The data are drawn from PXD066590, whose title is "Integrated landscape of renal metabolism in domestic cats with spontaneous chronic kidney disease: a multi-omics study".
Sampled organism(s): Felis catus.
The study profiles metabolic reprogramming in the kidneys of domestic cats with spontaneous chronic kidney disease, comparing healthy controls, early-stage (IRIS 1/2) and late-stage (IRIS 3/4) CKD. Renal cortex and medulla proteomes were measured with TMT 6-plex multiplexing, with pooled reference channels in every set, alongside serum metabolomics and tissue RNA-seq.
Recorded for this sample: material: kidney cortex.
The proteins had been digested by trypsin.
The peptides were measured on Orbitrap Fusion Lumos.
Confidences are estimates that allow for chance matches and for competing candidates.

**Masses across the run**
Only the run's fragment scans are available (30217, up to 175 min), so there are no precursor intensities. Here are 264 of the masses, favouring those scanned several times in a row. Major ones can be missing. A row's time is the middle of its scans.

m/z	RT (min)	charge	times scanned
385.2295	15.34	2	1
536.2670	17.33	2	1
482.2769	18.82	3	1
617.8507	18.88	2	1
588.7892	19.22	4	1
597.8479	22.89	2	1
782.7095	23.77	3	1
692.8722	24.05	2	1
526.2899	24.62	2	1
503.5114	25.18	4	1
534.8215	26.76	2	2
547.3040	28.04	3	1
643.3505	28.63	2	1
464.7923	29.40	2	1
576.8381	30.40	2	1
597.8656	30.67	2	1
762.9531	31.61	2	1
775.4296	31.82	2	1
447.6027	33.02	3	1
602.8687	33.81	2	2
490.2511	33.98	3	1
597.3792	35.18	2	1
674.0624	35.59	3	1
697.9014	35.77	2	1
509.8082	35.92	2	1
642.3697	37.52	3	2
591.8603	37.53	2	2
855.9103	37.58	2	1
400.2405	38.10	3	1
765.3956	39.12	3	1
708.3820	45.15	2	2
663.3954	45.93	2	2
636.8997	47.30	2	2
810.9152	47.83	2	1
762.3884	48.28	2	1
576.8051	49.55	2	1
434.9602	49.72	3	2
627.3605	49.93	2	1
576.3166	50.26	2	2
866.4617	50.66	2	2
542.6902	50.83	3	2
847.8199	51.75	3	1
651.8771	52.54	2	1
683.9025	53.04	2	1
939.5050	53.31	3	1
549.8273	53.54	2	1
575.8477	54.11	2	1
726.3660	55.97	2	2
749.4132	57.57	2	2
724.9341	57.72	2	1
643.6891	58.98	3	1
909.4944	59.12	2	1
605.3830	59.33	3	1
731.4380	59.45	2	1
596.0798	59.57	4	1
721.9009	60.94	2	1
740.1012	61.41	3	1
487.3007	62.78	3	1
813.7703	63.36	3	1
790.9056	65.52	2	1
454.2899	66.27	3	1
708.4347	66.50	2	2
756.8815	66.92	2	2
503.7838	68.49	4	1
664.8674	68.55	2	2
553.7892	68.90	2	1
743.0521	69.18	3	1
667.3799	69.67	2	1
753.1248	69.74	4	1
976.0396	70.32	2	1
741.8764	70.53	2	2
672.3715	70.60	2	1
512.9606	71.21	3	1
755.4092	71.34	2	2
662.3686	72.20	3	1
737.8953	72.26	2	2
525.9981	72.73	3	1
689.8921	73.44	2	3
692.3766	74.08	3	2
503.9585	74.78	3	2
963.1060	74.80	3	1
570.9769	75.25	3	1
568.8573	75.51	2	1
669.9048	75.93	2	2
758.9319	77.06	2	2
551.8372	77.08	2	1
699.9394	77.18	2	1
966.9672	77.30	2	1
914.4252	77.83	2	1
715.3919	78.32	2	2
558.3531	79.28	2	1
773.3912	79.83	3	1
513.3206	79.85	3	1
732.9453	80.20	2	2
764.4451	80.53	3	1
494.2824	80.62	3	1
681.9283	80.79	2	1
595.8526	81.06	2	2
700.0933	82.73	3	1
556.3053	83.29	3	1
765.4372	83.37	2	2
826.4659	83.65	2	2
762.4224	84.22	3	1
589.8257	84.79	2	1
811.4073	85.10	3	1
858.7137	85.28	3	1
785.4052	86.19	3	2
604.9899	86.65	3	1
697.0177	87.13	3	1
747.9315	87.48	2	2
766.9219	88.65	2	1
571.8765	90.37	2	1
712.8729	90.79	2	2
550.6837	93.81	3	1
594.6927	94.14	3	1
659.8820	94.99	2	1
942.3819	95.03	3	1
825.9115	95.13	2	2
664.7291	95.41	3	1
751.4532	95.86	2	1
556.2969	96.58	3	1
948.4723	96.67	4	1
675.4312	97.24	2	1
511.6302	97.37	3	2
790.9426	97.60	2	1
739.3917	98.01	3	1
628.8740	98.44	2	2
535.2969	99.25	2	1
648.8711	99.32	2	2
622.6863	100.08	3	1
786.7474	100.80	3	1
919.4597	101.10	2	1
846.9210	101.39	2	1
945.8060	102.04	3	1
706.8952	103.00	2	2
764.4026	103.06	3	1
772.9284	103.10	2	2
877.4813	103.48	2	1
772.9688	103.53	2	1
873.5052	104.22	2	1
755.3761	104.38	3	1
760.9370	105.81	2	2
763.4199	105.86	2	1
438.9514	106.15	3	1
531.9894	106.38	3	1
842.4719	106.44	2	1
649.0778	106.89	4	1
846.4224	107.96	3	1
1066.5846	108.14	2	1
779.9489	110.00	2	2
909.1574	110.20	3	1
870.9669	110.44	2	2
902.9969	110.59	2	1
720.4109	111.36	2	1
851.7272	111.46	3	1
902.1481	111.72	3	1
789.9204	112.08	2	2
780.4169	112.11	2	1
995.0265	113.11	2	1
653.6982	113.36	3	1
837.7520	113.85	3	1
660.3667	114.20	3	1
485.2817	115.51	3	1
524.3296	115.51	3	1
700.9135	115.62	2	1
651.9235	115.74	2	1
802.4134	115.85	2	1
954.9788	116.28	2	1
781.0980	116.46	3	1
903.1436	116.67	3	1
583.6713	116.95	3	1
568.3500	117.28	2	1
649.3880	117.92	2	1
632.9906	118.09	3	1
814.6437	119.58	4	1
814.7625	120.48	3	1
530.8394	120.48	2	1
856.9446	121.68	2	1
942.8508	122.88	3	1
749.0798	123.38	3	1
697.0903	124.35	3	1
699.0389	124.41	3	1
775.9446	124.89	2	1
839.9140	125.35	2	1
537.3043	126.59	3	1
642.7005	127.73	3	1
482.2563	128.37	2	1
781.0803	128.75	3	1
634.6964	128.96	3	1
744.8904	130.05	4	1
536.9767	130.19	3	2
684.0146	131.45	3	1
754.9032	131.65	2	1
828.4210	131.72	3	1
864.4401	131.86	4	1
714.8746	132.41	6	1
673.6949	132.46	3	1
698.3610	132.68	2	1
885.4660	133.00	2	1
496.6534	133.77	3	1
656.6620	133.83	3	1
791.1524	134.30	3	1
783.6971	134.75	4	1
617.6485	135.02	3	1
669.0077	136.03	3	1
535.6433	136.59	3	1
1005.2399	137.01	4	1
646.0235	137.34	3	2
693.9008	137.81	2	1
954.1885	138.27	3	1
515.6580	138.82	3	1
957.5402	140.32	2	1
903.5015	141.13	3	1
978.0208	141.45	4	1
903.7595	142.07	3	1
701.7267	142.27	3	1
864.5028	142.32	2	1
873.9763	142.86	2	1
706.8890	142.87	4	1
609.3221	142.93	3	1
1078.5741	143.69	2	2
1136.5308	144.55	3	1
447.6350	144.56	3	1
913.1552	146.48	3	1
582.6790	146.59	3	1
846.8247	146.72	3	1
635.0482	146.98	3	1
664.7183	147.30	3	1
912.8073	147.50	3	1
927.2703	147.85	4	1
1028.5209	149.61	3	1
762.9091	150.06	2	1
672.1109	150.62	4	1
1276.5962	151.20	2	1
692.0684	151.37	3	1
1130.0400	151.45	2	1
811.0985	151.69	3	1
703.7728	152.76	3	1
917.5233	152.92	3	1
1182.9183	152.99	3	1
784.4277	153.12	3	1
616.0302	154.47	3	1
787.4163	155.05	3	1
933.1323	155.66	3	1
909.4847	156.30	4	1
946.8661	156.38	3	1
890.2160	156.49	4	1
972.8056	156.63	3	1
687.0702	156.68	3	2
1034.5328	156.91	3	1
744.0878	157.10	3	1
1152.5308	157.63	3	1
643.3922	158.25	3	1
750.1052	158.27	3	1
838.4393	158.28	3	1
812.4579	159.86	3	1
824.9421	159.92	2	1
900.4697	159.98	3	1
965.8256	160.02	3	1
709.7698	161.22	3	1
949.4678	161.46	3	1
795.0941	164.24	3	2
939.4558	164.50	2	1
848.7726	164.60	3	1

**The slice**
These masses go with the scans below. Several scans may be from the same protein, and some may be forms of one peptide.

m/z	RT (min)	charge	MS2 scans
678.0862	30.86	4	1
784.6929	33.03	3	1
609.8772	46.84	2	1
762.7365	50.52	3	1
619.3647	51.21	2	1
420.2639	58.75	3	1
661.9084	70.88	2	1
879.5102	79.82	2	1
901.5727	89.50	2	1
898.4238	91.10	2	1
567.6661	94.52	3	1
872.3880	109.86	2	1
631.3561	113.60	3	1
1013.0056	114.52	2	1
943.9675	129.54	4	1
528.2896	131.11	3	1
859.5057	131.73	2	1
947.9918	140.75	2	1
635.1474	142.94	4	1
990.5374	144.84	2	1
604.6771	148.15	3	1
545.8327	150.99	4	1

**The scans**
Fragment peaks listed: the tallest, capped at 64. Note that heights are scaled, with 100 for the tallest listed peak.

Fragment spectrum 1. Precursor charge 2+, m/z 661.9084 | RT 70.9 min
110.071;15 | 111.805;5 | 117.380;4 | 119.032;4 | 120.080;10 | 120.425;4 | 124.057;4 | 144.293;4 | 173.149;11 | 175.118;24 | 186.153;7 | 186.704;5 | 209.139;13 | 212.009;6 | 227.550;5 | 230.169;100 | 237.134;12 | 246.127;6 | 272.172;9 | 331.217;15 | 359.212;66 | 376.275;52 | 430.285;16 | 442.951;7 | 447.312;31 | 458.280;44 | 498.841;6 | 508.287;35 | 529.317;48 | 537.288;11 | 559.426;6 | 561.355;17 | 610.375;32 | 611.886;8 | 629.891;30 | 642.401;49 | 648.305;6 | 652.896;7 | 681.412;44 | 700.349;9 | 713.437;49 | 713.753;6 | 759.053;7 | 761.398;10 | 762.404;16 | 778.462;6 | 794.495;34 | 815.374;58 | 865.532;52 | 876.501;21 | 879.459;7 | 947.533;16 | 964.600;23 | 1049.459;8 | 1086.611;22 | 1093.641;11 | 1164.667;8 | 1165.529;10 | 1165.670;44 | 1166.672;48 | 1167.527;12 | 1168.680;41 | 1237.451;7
Peaks accounted for: y1 +K(tmt) at 376.28 | y2 +A at 447.31 | y3 +Y at 610.38 | y4 +A at 681.41 | y5 +L at 794.50 | y6 +A at 865.53 | y7 +V at 964.60 | b1 +(tmt)-E at 359.21 | b2 +V at 458.28 | b3 +A at 529.32 | b4 +L at 642.40 | b5 +A at 713.44 | b6 +Y at 876.50 | b7 +A at 947.53 | a1 at 331.22 | a2 at 430.29 | p-H2O++ at 652.90 | intact tag at 230.17
Match: (tmt)-EVALAYAK(tmt) - 99%

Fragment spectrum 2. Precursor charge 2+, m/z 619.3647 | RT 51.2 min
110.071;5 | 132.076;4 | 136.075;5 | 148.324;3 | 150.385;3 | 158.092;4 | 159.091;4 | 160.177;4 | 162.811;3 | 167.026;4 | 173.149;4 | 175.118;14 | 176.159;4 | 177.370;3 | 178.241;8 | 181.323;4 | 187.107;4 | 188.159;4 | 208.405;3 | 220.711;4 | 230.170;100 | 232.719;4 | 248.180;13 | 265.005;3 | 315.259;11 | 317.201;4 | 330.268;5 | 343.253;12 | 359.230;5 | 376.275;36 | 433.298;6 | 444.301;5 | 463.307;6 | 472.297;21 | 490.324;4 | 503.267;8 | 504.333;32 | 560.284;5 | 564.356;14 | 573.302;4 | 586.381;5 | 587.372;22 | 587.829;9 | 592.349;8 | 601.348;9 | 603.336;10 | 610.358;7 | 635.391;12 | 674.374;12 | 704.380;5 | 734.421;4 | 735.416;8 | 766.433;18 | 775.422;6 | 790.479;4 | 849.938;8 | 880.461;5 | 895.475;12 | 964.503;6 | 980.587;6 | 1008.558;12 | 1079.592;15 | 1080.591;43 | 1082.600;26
Peaks accounted for: y1 +K(tmt) at 376.28 | y2 +S at 463.31 | y3 +T at 564.36 | y4 +A at 635.39 | y5 +M at 766.43 | y6 +E at 895.48 | b1 +(tmt)-L at 343.25 | b2 +E at 472.30 | b3 +M at 603.34 | b4 +A at 674.37 | b5 +T at 775.42 | a1 at 315.26 | a2 at 444.30 | p-H2O++ at 610.36 | intact tag at 230.17
Match: (tmt)-LEMATSK(tmt) - 99%

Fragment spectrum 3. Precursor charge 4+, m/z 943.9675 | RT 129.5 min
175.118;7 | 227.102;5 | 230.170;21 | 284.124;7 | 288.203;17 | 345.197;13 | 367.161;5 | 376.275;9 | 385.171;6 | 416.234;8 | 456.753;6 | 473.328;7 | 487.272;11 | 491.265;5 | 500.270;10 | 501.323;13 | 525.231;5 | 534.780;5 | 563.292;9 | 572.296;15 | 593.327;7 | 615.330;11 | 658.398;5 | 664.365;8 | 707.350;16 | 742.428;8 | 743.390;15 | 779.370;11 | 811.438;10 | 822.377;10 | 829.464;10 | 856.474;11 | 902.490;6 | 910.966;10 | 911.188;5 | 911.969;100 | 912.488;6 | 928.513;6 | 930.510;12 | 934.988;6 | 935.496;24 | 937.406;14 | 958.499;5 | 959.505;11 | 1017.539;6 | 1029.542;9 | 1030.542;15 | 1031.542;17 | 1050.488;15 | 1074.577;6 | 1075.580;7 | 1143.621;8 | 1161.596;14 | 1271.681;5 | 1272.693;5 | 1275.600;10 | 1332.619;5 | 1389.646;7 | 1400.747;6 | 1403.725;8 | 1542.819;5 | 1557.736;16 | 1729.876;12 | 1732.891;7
Peaks accounted for: y1 +R at 175.12 | y6 at 707.35 | y7 +D at 822.38 | y8 +D at 937.41 | y9 +L at 1050.49 | y12 +PGA at 1275.60 | y13 +G at 1332.62 | y14 +G at 1389.65 | y16 +PA at 1557.74 | y16++ at 779.37 | b3 +(tmt)-LAS at 501.32 | b6 +PSG at 742.43 | b7 +S at 829.46 | b8 +T at 930.51 | b9 +S at 1017.54 | b11 +SG at 1161.60 | b13 +LE at 1403.73 | a3 at 473.33 | internal PEG at 284.12 | internal PEGT at 385.17 | intact tag at 230.17
Match: (tmt)-LASPSGSTSSGLEVVAPEGTSAPAGGPGALDDSATIC(cam)R picked at isotope +1 - 90%

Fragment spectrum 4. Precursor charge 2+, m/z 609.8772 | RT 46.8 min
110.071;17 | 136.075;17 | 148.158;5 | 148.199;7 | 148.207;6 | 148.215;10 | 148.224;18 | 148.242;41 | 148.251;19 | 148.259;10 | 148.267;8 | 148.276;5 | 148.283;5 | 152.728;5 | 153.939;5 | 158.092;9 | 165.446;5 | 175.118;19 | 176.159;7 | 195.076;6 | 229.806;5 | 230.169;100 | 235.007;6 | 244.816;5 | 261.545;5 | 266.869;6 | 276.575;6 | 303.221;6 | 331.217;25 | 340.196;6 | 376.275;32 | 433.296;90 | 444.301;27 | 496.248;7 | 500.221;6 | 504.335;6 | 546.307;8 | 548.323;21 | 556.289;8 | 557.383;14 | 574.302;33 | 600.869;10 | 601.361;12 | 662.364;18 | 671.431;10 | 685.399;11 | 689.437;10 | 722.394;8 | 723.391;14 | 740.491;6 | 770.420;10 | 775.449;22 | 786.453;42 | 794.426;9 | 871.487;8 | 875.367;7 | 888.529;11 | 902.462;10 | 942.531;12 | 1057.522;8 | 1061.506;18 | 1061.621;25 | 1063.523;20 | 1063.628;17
Peaks accounted for: y1 +K(tmt) at 376.28 | y2 +G at 433.30 | y3 +N(deam) at 548.32 | y4 +N at 662.36 | y5 +L at 775.45 | y6 +I at 888.53 | b1 +(tmt)-T at 331.22 | b2 +I at 444.30 | b3 +L at 557.38 | b4 +N at 671.43 | b5 +N(deam) at 786.45 | a1 at 303.22 | p-H2O++ at 600.87 | p-NH3++ at 601.36 | intact tag at 230.17
Match: (tmt)-TILNN(deam)GK(tmt) - 99%

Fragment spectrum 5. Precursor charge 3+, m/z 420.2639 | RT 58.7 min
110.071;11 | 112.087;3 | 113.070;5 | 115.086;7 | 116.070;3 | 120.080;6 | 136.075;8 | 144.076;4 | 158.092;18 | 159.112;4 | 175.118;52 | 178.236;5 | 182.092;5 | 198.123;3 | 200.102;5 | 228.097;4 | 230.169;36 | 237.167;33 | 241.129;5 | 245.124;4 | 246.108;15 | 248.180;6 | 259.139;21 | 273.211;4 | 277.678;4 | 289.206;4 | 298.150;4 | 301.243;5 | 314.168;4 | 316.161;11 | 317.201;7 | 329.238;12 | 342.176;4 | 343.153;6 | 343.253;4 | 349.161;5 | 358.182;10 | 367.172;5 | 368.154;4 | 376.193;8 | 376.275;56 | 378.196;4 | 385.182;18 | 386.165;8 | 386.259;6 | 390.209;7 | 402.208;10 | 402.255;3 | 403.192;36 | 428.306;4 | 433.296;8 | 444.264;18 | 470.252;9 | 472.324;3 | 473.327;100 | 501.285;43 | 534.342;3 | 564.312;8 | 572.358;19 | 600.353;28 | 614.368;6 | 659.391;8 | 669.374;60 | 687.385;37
Peaks accounted for: y1 +K(tmt) at 376.28 | y2 +P at 473.33 | y2++ at 237.17 | b1 +(tmt)-V at 329.24 | b2 +D at 444.26 | b3 +G at 501.29 | b4 +V at 600.35 | b5 +S at 687.39 | b5-H2O at 669.37 | a1 at 301.24 | a4 at 572.36 | a5 at 659.39 | intact tag at 230.17
Match: (tmt)-VDGVSVPK(tmt) - 99%

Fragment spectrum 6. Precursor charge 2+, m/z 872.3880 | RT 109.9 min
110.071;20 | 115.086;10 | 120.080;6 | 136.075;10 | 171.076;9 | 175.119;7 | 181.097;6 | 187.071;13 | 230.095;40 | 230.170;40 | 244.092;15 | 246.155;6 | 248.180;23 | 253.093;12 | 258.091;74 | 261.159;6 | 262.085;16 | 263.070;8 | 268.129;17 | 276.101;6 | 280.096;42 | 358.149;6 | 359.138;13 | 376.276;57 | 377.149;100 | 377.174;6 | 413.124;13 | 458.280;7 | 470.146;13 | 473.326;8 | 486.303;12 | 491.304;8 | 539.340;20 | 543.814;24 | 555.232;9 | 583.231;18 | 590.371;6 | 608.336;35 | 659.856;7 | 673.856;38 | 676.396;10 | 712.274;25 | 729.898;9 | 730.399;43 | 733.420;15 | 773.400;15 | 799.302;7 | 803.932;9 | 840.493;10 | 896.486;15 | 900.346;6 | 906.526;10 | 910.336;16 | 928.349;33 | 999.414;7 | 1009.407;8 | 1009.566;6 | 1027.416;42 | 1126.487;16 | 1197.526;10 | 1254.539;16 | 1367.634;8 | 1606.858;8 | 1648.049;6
Peaks accounted for: no assignments
Match: none found

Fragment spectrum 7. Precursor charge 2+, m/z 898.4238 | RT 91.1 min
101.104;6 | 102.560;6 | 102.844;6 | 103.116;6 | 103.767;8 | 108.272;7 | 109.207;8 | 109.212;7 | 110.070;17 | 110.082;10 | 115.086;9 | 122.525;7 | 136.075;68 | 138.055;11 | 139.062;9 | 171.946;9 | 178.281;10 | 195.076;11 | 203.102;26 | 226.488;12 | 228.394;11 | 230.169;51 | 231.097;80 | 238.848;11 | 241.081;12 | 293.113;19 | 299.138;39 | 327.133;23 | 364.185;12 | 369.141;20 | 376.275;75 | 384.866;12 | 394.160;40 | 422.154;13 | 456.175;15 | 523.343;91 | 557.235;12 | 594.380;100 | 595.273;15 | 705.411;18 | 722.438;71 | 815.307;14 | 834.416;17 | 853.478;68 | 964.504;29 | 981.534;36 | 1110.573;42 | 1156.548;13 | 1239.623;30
Peaks accounted for: y1 +K(tmt) at 376.28 | y2 +F at 523.34 | y3 +A at 594.38 | y4 +Q at 722.44 | y5 +M at 853.48 | y6 +Q at 981.53 | y7 +E at 1110.57 | y8 +E at 1239.62 | b2 +TE at 231.10 | b3 +Y at 394.16 | b6 +YEE at 815.31 | y4-NH3 at 705.41 | y6-NH3 at 964.50 | a2 at 203.10 | internal EY at 293.11 | internal YY-CO at 299.14 | internal YY at 327.13 | internal YEE at 422.15 | internal EYY at 456.18 | imm(Y) at 136.08 | intact tag at 230.17
Match: TEYYEEQMQAFK(tmt) - 99%

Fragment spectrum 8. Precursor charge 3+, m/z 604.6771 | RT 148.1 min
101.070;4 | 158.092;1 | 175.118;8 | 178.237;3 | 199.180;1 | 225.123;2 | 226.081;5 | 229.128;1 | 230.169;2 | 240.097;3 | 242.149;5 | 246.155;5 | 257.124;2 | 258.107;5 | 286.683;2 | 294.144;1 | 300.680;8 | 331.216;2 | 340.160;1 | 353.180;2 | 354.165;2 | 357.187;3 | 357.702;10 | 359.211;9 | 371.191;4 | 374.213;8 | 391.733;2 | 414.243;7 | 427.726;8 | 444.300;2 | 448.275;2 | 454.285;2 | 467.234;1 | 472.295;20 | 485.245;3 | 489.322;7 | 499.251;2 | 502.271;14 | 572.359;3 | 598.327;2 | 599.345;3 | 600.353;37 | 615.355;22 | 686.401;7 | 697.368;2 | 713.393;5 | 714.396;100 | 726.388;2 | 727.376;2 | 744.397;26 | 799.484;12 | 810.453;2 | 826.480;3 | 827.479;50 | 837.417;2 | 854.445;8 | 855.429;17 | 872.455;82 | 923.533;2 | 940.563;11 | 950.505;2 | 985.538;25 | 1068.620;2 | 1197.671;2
Peaks accounted for: y1 +R at 175.12 | y2 +A at 246.16 | y3 +Q at 374.21 | y4 +Q at 502.27 | y5 +L at 615.36 | y6 +E at 744.40 | y7 +Q at 872.46 | y8 +I at 985.54 | b1 +(tmt)-E at 359.21 | b2 +L at 472.30 | b3 +Q at 600.35 | b4 +N at 714.40 | b5 +L at 827.48 | b6 +I at 940.56 | b7 +Q at 1068.62 | b8 +E at 1197.67 | y1-NH3 at 158.09 | y2-NH3 at 229.13 | y3-NH3 at 357.19 | y4-NH3 at 485.25 | y5-NH3 at 598.33 | y6-H2O at 726.39 | y6-NH3 at 727.38 | y7-H2O at 854.45 | y7-NH3 at 855.43 | y7-H2O++ at 427.73 | b2-H2O at 454.29 | b4-NH3 at 697.37 | b5-NH3 at 810.45 | b6-NH3 at 923.53 | a1 at 331.22 | a2 at 444.30 | a3 at 572.36 | a4 at 686.40 | a5 at 799.48 | internal QE-H2O at 240.10 | internal LQ at 242.15 | internal QQ at 257.12 | internal QE at 258.11 | internal IQE-H2O at 353.18 | internal IQE at 371.19 | internal QELQ at 499.25 | imm(Q) at 101.07 | intact tag at 230.17
Match: (tmt)-ELQNLIQELQQAR - 99%

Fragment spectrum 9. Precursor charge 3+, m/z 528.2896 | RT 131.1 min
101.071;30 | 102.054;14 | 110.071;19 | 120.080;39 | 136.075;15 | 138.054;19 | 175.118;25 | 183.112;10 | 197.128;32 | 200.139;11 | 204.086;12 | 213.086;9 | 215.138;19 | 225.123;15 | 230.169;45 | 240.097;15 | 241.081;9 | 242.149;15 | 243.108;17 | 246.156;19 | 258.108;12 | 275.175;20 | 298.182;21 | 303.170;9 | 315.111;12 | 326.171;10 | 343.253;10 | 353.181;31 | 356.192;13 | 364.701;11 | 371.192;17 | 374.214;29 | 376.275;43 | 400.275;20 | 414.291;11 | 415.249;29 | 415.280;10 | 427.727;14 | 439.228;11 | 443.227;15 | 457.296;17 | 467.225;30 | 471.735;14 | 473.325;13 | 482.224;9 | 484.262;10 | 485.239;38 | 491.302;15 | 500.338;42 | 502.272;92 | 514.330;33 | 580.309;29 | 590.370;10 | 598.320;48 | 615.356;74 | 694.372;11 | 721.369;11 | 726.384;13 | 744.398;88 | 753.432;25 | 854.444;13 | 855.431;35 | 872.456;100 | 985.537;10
Against scan 8, this peptide measures about 229.16 Da lighter. The peaks in common include that scan's y1, y2, y3, y4, y5, y6, y7 and y8. Shifted by that mass: scan 8's b3 to 371.19, b4 to 485.24, b5 to 598.32.
Peaks accounted for: y1 +R at 175.12 | y2 +A at 246.16 | y3 +Q at 374.21 | y4 +Q at 502.27 | y5 +L at 615.36 | y6 +E at 744.40 | y7 +Q at 872.46 | y8 +I at 985.54 | b3 +ELQ at 371.19 | b4 +N at 485.24 | b5 +L at 598.32 | y4-H2O at 484.26 | y6-H2O at 726.38 | y7-H2O at 854.44 | y7-NH3 at 855.43 | y7-H2O++ at 427.73 | b2-H2O at 225.12 | b3-H2O at 353.18 | b4-H2O at 467.23 | b5-H2O at 580.31 | b6-NH3 at 694.37 | a1 at 102.05 | a2 at 215.14 | internal QE-H2O at 240.10 | internal LQ at 242.15 | internal QN at 243.11 | internal QE at 258.11 | internal LQN at 356.19 | imm(Q) at 101.07
Match: ELQNLIQELQQAR - 95%

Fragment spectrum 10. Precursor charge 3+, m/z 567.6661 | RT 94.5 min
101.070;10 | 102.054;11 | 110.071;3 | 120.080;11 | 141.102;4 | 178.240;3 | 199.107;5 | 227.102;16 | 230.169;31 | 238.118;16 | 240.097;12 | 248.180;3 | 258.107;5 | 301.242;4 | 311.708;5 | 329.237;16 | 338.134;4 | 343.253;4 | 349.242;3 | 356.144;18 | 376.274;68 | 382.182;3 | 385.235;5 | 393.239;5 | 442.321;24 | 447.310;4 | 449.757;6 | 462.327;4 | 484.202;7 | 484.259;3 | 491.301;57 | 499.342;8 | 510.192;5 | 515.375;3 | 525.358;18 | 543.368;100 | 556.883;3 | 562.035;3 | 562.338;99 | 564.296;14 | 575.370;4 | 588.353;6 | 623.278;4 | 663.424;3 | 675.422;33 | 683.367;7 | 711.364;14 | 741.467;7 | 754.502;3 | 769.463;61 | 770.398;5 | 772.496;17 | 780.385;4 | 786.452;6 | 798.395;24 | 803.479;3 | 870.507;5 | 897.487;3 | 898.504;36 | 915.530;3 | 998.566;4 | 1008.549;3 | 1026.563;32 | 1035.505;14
Peaks accounted for: y1 +K(tmt) at 376.27 | y2 +D at 491.30 | y3 +A at 562.34 | y4 +L at 675.42 | y5 +Q at 803.48 | b1 +(tmt)-V at 329.24 | b2 +L at 442.32 | b3 +T at 543.37 | b5 +PE at 769.46 | b6 +E at 898.50 | b7 +Q at 1026.56 | y5-NH3 at 786.45 | y5-H2O++ at 393.24 | b3-H2O at 525.36 | b7-H2O at 1008.55 | a1 at 301.24 | a3 at 515.38 | a5 at 741.47 | a6 at 870.51 | a7 at 998.57 | internal TP at 199.11 | internal PE at 227.10 | internal EQ-H2O at 240.10 | internal EQ at 258.11 | internal PEE-H2O at 338.13 | internal PEE at 356.14 | internal PEEQ at 484.20 | imm(Q) at 101.07 | imm(E) at 102.05 | intact tag at 230.17
Match: (tmt)-VLTPEEQLADK(tmt) - 99%

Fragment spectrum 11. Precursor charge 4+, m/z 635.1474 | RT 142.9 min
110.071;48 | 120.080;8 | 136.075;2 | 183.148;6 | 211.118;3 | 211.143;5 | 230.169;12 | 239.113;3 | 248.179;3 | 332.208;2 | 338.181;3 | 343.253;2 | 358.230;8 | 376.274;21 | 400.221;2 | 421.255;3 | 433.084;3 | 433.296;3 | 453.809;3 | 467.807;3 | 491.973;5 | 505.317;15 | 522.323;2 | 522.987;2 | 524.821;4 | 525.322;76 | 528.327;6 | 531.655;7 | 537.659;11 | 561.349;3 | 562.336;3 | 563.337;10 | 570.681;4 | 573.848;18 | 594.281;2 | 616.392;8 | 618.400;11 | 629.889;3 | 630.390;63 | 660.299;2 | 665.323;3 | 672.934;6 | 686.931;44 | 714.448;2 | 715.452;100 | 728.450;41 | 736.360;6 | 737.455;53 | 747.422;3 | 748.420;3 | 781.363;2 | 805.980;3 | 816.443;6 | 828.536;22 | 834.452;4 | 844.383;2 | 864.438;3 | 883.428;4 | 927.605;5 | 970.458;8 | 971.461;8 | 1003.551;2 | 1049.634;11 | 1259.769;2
Peaks accounted for: y1 +K(tmt) at 376.27 | y2 +E at 505.32 | y3 +L at 618.40 | y4 +P at 715.45 | y4++ at 358.23 | y5 +L at 828.54 | y6 +V at 927.61 | b4++ at 467.81 | b5 +D at 1049.63 | b5++ at 525.32 | b6++ +P at 573.85 | b7 +L at 1259.77 | b7++ at 630.39 | b8++ +I at 686.93 | b9++ +T at 737.46 | b10++ +H at 805.98 | b10+++ at 537.66 | b11+++ +V at 570.68 | b9-H2O++ at 728.45 | internal PL-CO at 183.15 | internal TH-CO at 211.12 | internal PL at 211.14 | internal TH at 239.11 | internal THV at 338.18 | internal PLITH at 562.34 | imm(H) at 110.07 | imm(F) at 120.08 | intact tag at 230.17
Match: (tmt)-K(tmt)FSLDPLITHVLPLEK(tmt) - 99%

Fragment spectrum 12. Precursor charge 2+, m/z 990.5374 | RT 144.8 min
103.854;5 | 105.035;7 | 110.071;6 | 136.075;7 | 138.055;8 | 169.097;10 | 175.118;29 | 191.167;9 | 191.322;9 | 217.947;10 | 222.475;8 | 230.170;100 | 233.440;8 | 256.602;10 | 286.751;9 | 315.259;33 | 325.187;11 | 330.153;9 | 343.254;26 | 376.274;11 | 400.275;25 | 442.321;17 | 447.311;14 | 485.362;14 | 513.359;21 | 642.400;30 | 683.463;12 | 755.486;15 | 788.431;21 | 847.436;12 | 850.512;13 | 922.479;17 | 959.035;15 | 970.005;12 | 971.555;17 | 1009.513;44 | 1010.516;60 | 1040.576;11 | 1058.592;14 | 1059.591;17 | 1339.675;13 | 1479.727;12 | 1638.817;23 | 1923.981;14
Peaks accounted for: y1 +R at 175.12 | y8 at 922.48 | y9 +S at 1009.51 | b1 +(tmt)-I at 343.25 | b2 +G at 400.28 | b3 +I at 513.36 | b4 +E at 642.40 | b5 +L at 755.49 | b7 +TD at 971.56 | b8 +S at 1058.59 | b8-H2O at 1040.58 | a1 at 315.26 | a3 at 485.36 | imm(Y) at 136.08 | intact tag at 230.17 | b8 M+1 at 1059.59
Match: (tmt)-IGIELTDSPYVVASMR - 99%

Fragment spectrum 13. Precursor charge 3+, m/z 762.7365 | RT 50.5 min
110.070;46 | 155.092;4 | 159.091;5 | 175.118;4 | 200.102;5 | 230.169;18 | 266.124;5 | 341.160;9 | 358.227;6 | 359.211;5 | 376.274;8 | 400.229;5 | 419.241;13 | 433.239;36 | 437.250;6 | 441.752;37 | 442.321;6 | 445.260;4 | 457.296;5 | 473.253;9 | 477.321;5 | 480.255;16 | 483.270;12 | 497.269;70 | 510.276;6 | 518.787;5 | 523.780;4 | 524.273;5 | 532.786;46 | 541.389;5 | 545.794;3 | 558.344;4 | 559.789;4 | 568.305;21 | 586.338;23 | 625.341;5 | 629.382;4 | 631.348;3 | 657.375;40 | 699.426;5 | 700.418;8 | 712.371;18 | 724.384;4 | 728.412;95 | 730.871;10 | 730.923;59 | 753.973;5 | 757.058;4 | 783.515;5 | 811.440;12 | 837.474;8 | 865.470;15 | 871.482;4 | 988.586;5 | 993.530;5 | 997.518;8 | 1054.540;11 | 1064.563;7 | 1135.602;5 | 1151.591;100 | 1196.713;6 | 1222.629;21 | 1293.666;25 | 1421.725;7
Peaks accounted for: y1 +R at 175.12 | y4 +PGA at 400.23 | y6 +QP at 625.34 | y7 +S at 712.37 | y8 +V at 811.44 | y9 +W at 997.52 | y10 +G at 1054.54 | y11 +P at 1151.59 | y12 +A at 1222.63 | y13 +A at 1293.67 | y14 +Q at 1421.73 | b2 +(tmt)-GA at 358.23 | b3 +V at 457.30 | b4 +E at 586.34 | b5 +A at 657.38 | b6 +A at 728.41 | b7 +H at 865.47 | b7++ at 433.24 | b8 +Q at 993.53 | b8++ at 497.27 | b9 +A at 1064.56 | b9++ at 532.79 | b10 +A at 1135.60 | b10++ at 568.31 | y5-NH3 at 480.26 | b9-H2O++ at 523.78 | b9-NH3++ at 524.27 | b10-NH3++ at 559.79 | a4 at 558.34 | a5 at 629.38 | a6 at 700.42 | a7 at 837.47 | p-NH3+++ at 757.06 | internal QA at 200.10 | internal HQ at 266.12 | internal PGW at 341.16 | imm(H) at 110.07 | imm(W) at 159.09 | intact tag at 230.17
Match: (tmt)-GAVEAAHQAAPGWVSQPPGAR - 99%

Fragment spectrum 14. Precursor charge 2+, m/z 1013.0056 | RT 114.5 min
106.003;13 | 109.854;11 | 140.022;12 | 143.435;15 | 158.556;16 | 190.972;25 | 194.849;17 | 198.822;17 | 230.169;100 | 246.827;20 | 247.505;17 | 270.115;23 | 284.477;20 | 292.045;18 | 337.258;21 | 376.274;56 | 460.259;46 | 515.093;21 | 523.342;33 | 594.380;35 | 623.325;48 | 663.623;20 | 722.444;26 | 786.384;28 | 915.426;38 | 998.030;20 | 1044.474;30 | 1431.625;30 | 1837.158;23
Relative to scan 7, the neutral mass is about 229.16 Da heavier. Recurring here: scan 7's y1, y2, y3 and y4. Moved by the same mass: that scan's b2 to 460.26, b3 to 623.33, b6 to 1044.47.
Peaks accounted for: y1 +K(tmt) at 376.27 | y2 +F at 523.34 | y3 +A at 594.38 | y4 +Q at 722.44 | b2 +(tmt)-TE at 460.26 | b3 +Y at 623.33 | b4 +Y at 786.38 | b5 +E at 915.43 | b6 +E at 1044.47 | b9 +QMQ at 1431.63 | intact tag at 230.17
Match: (tmt)-TEYYEEQMQAFK(tmt) - 99%

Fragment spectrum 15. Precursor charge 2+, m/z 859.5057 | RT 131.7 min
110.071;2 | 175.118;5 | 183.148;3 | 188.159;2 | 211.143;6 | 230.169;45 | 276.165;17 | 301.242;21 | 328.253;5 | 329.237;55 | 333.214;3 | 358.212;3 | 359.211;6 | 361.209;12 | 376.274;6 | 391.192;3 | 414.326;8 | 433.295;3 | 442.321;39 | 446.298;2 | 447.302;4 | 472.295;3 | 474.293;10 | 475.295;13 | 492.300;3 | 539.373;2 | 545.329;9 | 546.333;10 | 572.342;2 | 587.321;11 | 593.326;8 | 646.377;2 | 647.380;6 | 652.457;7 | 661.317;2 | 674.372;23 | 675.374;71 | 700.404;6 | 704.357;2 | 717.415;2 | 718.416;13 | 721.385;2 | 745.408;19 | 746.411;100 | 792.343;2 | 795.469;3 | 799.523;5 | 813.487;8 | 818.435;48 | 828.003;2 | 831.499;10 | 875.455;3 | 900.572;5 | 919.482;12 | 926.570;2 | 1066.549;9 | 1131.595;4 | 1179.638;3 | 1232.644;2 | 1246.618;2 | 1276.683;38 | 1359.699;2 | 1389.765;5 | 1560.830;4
Peaks accounted for: y1 +K(tmt) at 376.27 | y2 +G at 433.30 | y3 +C(cam) at 593.33 | y4 +Q at 721.39 | y5 +P at 818.44 | y6 +T at 919.48 | y7 +F at 1066.55 | y8 +L at 1179.64 | y9 +P at 1276.68 | y10 +I at 1389.77 | b1 +(tmt)-V at 329.24 | b2 +I at 442.32 | b3 +P at 539.37 | b4 +L at 652.46 | b5 +F at 799.52 | b6 +T at 900.57 | y4-NH3 at 704.36 | a1 at 301.24 | a2 at 414.33 | internal PLF at 358.21 | intact tag at 230.17
Match: (tmt)-VIPLFTPQC(cam)GK(tmt) - 99%

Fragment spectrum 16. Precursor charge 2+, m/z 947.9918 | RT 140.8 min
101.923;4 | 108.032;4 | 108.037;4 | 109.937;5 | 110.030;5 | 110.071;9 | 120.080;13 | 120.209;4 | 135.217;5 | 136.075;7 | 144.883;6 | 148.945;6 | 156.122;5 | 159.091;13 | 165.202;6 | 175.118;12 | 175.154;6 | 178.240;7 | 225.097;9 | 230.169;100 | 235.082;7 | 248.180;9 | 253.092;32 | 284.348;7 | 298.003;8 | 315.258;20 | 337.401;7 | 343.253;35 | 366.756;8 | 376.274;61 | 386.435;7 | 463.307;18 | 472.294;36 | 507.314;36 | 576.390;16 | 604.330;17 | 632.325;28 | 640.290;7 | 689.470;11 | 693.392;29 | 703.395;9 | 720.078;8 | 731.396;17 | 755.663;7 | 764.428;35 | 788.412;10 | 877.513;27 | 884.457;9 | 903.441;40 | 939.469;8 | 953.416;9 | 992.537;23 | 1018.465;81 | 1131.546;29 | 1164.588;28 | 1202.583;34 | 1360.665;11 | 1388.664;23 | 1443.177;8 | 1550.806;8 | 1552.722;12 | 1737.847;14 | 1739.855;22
Peaks accounted for: y1 +K(tmt) at 376.27 | y2 +M at 507.31 | y3 +W at 693.39 | y4 +A at 764.43 | y5 +I at 877.51 | y6 +D at 992.54 | y8 +GD at 1164.59 | y11 +EC(cam)V at 1552.72 | b1 +(tmt)-I at 343.25 | b2 +E at 472.29 | b3 +C(cam) at 632.33 | b4 +V at 731.40 | b5 +G at 788.41 | b6 +D at 903.44 | b7 +D at 1018.47 | b8 +I at 1131.55 | b9 +A at 1202.58 | b10 +W at 1388.66 | a1 at 315.26 | a3 at 604.33 | a4 at 703.40 | a10 at 1360.67 | p-NH3++ at 939.47 | imm(W) at 159.09 | intact tag at 230.17
Match: (tmt)-IEC(cam)VGDDIAWMK(tmt) - 99%

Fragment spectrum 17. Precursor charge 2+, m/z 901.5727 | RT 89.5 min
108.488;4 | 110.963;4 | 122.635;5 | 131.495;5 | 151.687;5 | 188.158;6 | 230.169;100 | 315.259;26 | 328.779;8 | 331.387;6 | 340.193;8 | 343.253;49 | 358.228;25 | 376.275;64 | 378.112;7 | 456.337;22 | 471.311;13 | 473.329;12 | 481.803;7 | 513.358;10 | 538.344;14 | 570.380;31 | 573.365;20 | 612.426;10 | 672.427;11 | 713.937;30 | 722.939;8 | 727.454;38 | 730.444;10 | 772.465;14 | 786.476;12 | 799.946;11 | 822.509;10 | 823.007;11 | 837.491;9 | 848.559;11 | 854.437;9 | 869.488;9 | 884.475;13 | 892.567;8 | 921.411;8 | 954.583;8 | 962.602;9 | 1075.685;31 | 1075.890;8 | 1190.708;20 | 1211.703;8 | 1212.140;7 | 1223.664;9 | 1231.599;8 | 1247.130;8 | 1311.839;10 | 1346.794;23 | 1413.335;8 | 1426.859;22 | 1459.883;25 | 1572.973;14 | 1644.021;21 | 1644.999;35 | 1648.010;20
Peaks accounted for: y1 +K(tmt) at 376.28 | y3 +K(tmt)D at 848.56 | y4 +N at 962.60 | y5 +I at 1075.69 | y5++ at 538.34 | y6 +D at 1190.71 | y8 +GV at 1346.79 | y9 +I at 1459.88 | y9++ at 730.44 | b1 +(tmt)-I at 343.25 | b2 +I at 456.34 | b3 +G at 513.36 | b4 +V at 612.43 | b5 +D at 727.45 | b7 +IN at 954.58 | b8 +K(tmt) at 1311.84 | b9 +D at 1426.86 | b9++ at 713.94 | a1 at 315.26 | p-H2O++ at 892.57 | intact tag at 230.17
Match: (tmt)-IIGVDINK(tmt)DK(tmt) - 99%

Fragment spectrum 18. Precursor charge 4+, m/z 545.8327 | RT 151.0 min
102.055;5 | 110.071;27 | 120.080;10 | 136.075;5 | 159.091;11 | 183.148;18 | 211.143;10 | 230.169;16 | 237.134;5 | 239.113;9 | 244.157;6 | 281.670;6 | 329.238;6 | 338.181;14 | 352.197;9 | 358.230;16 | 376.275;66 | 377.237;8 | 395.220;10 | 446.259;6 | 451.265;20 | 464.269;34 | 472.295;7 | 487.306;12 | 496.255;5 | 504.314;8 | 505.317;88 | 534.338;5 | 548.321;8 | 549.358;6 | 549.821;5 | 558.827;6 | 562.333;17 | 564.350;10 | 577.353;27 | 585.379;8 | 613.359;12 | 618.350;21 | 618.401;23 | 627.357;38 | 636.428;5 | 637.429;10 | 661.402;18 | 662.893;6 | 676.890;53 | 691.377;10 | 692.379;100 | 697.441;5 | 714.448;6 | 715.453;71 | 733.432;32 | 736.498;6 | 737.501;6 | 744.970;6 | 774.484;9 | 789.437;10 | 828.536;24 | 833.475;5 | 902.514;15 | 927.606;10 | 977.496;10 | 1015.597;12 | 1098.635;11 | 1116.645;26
Relative to scan 11, the neutral mass is about 357.26 Da lighter. Shared peaks include scan 11's y1, y2, y3, y4, y4++, y5 and y6. Shifted by that mass, divided by the ion's charge: that scan's b5 to 692.38 (b4 here), b7 to 902.51 (b6 here), b10++ to 627.36 (b9++ here).
Peaks accounted for: y1 +K(tmt) at 376.28 | y2 +E at 505.32 | y3 +L at 618.40 | y4 +P at 715.45 | y4++ at 358.23 | y5 +L at 828.54 | y6 +V at 927.61 | y11++ at 744.97 | b1 +(tmt)-F at 377.24 | b2 +S at 464.27 | b3 +L at 577.35 | b4 +D at 692.38 | b5 +P at 789.44 | b6 +L at 902.51 | b7 +I at 1015.60 | b8 +T at 1116.65 | b9++ +H at 627.36 | b10++ +V at 676.89 | b11++ +L at 733.43 | y2-H2O at 487.31 | y2-H2O++ at 244.16 | y4-H2O at 697.44 | b2-H2O at 446.26 | b8-H2O at 1098.64 | b9-H2O++ at 618.35 | a3 at 549.36 | internal PL-CO at 183.15 | internal PL at 211.14 | internal HV at 237.13 | internal TH at 239.11 | internal THV at 338.18 | internal ITH at 352.20 | internal ITHV at 451.27 | internal PLITH at 562.33 | internal PLITHV at 661.40 | imm(E) at 102.06 | imm(H) at 110.07 | imm(F) at 120.08 | intact tag at 230.17
Match: (tmt)-FSLDPLITHVLPLEK(tmt) - 99%

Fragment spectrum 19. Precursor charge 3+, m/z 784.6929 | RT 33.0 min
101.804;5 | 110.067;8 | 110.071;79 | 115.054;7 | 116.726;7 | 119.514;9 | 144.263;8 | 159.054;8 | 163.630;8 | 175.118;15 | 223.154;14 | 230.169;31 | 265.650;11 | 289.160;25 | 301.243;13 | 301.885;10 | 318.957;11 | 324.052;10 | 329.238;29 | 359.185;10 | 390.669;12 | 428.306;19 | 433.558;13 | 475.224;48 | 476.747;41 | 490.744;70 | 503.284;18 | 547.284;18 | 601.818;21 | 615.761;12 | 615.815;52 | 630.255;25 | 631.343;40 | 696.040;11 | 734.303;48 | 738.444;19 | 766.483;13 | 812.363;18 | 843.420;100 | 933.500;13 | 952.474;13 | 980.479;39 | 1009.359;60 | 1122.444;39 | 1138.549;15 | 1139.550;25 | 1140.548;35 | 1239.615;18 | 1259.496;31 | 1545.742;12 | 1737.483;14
Peaks accounted for: y1 +R at 175.12 | y2 +N at 289.16 | y4 +GE at 475.22 | y7 +GSD at 734.30 | y9 +C(cam)D at 1009.36 | y10 +I at 1122.44 | y11 +H at 1259.50 | y11++ at 630.26 | b2 +(tmt)-LC(cam) at 503.28 | b3 +Q at 631.34 | b5 +PD at 843.42 | b6 +H at 980.48 | b6++ at 490.74 | b7++ +I at 547.28 | b8++ +H at 615.82 | imm(H) at 110.07 | intact tag at 230.17
Match: (tmt)-LC(cam)QPDHIHIC(cam)DGSDGENR - 99%

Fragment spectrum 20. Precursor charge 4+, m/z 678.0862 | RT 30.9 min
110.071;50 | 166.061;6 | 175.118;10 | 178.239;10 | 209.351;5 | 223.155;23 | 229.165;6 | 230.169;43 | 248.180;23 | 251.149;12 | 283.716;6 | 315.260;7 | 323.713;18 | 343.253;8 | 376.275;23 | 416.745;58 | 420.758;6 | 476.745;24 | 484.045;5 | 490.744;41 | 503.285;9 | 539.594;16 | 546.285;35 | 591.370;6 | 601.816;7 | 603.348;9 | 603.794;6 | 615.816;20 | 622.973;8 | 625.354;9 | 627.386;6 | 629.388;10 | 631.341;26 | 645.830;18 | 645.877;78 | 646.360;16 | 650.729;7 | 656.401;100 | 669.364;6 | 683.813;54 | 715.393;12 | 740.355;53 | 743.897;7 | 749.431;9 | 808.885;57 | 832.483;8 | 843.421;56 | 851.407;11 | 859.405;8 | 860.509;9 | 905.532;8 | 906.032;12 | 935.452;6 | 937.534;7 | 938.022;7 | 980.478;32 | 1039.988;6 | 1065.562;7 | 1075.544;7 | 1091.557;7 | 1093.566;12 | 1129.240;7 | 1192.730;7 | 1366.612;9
Compared with scan 19, the neutral mass is about 357.26 Da heavier. Recurring here: that scan's b2, b3, b5, b6, b6++ and b8++. Shifted by that mass, divided by the ion's charge: scan 19's y4 to 832.48 (y5 here), y7 to 1091.56 (y8 here), y9 to 1366.61 (y10 here), y11++ to 808.89 (y12++ here).
Peaks accounted for: y1 +K(tmt) at 376.28 | y3++ +NR at 323.71 | y5 +GE at 832.48 | y5++ at 416.75 | y8 +GSD at 1091.56 | y8++ at 546.29 | y9++ +D at 603.79 | y10 +C(cam) at 1366.61 | y10++ at 683.81 | y11++ +I at 740.36 | y12++ +H at 808.89 | y12+++ at 539.59 | y14+++ +HI at 622.97 | y16++ +PD at 1039.99 | b1 +(tmt)-L at 343.25 | b2 +C(cam) at 503.29 | b3 +Q at 631.34 | b5 +PD at 843.42 | b6 +H at 980.48 | b6++ at 490.74 | b7 +I at 1093.57 | b8++ +H at 615.82 | y3-NH3 at 629.39 | b7-H2O at 1075.54 | a1 at 315.26 | a3 at 603.35 | a7 at 1065.56 | internal HI-CO at 223.16 | internal HI at 251.15 | imm(H) at 110.07 | intact tag at 230.17
Match: (tmt)-LC(cam)QPDHIHIC(cam)DGSDGENRK(tmt) - 99%

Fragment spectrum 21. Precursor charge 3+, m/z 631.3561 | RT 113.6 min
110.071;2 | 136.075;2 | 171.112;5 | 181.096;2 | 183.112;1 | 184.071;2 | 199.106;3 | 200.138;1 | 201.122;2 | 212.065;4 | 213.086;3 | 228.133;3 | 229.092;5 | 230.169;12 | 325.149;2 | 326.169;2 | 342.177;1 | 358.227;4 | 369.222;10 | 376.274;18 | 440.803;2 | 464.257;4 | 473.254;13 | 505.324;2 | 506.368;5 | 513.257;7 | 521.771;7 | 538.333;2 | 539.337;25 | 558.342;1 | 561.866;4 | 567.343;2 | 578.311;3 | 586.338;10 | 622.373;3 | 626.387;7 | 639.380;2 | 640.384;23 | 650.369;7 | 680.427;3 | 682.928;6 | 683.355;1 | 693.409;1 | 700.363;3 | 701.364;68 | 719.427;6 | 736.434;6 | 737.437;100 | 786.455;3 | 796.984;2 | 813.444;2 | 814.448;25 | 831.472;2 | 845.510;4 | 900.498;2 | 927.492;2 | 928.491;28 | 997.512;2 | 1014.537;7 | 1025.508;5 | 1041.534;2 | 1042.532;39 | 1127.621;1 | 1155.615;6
Peaks accounted for: y1 +K(tmt) at 376.27 | y2 +Y at 539.34 | y3 +T at 640.38 | y4 +P at 737.44 | y4++ at 369.22 | b1 +(tmt)-Q at 358.23 | b2 +D at 473.25 | b3 +L at 586.34 | b4 +D at 701.36 | b5 +I at 814.45 | b6 +N at 928.49 | b7 +N at 1042.53 | b8 +I at 1155.62 | y3-H2O at 622.37 | y4-H2O at 719.43 | b4-H2O at 683.36 | b7-NH3 at 1025.51 | a3 at 558.34 | a5 at 786.46 | a6 at 900.50 | a7 at 1014.54 | a8 at 1127.62 | internal PT-CO at 171.11 | internal PT-H2O at 181.10 | internal PT at 199.11 | internal IN-CO at 200.14 | internal IN at 228.13 | internal NN at 229.09 | internal INN at 342.18 | imm(Y) at 136.08 | intact tag at 230.17
Match: (tmt)-QDLDINNIPTYK(tmt) - 99%

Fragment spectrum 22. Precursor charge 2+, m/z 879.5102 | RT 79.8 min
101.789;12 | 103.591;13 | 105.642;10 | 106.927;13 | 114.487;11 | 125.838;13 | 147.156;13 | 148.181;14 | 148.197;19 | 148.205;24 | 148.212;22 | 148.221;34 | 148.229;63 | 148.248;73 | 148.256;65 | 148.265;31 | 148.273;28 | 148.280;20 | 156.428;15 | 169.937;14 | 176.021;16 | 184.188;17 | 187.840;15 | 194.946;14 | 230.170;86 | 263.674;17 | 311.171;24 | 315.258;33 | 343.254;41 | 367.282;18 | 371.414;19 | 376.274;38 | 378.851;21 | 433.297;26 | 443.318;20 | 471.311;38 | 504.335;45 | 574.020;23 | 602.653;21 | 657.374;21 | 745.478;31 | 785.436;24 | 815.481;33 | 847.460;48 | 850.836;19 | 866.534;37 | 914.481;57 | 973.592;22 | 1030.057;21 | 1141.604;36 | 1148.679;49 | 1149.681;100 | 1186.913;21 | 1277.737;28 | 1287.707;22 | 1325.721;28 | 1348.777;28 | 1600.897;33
Peaks accounted for: y1 +K(tmt) at 376.27 | y2 +G at 433.30 | y3 +A at 504.34 | y5 +QL at 745.48 | y7 +EV at 973.59 | y11 at 1287.71 | b1 +(tmt)-L at 343.25 | b2 +Q at 471.31 | b4 +GE at 657.37 | b6 +GA at 785.44 | b7 +E at 914.48 | b9 +VQ at 1141.60 | b11 +LA at 1325.72 | a1 at 315.26 | a2 at 443.32 | intact tag at 230.17
Match: (tmt)-LQGEGAEVQLAGK(tmt) - 99%

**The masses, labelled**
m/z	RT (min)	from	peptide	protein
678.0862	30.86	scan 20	(tmt)-LC(cam)QPDHIHIC(cam)DGSDGENRK(tmt)	PCK1
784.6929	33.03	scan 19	(tmt)-LC(cam)QPDHIHIC(cam)DGSDGENR	PCK1
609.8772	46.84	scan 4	(tmt)-TILNN(deam)GK(tmt)	CA3
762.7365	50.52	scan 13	(tmt)-GAVEAAHQAAPGWVSQPPGAR	ALDH16A1
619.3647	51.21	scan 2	(tmt)-LEMATSK(tmt)	SWAP70
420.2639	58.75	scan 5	(tmt)-VDGVSVPK(tmt)	EIF4B
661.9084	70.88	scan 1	(tmt)-EVALAYAK(tmt)	ALAD
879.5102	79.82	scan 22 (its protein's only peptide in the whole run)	(tmt)-LQGEGAEVQLAGK(tmt)	SDSL (rests on one peptide)
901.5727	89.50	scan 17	(tmt)-IIGVDINK(tmt)DK(tmt)	ADH1C
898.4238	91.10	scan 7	TEYYEEQMQAFK(tmt)	Complement component C9 (A0ABI8A5A3)
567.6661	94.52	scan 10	(tmt)-VLTPEEQLADK(tmt)	EIF3J
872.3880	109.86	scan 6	unassigned	-
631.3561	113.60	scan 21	(tmt)-QDLDINNIPTYK(tmt)	CALB1
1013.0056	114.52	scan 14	(tmt)-TEYYEEQMQAFK(tmt)	Complement component C9 (A0ABI8A5A3)
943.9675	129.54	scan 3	(tmt)-LASPSGSTSSGLEVVAPEGTSAPAGGPGALDDSATIC(cam)R picked at isotope +1	TRIM28
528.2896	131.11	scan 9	ELQNLIQELQQAR	CALB1
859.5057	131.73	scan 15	(tmt)-VIPLFTPQC(cam)GK(tmt)	ADH1C
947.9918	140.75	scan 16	(tmt)-IEC(cam)VGDDIAWMK(tmt)	PCK1
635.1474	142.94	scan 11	(tmt)-K(tmt)FSLDPLITHVLPLEK(tmt)	ADH1C
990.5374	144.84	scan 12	(tmt)-IGIELTDSPYVVASMR	PCK1
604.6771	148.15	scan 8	(tmt)-ELQNLIQELQQAR	CALB1
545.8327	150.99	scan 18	(tmt)-FSLDPLITHVLPLEK(tmt)	ADH1C

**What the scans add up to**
- Scans 8, 9 and 21: 2 peptides of Calbindin (CALB1, A0ABI7YN78). These scans cover residues 35-47 and 224-235 of its 261 residues.
- Scans 11, 15, 17 and 18: 4 peptides of alcohol dehydrogenase (ADH1C, A0ABI7ZWV5). These scans cover residues 90-100, 220-229 and 340-355 of its 375 residues.
- Scans 12, 16, 19 and 20: 4 peptides of Phosphoenolpyruvate carboxykinase, cytosolic [GTP] (PCK1, A0ABI7WKA3). These scans cover residues 37-55, 156-171 and 305-316 of its 622 residues.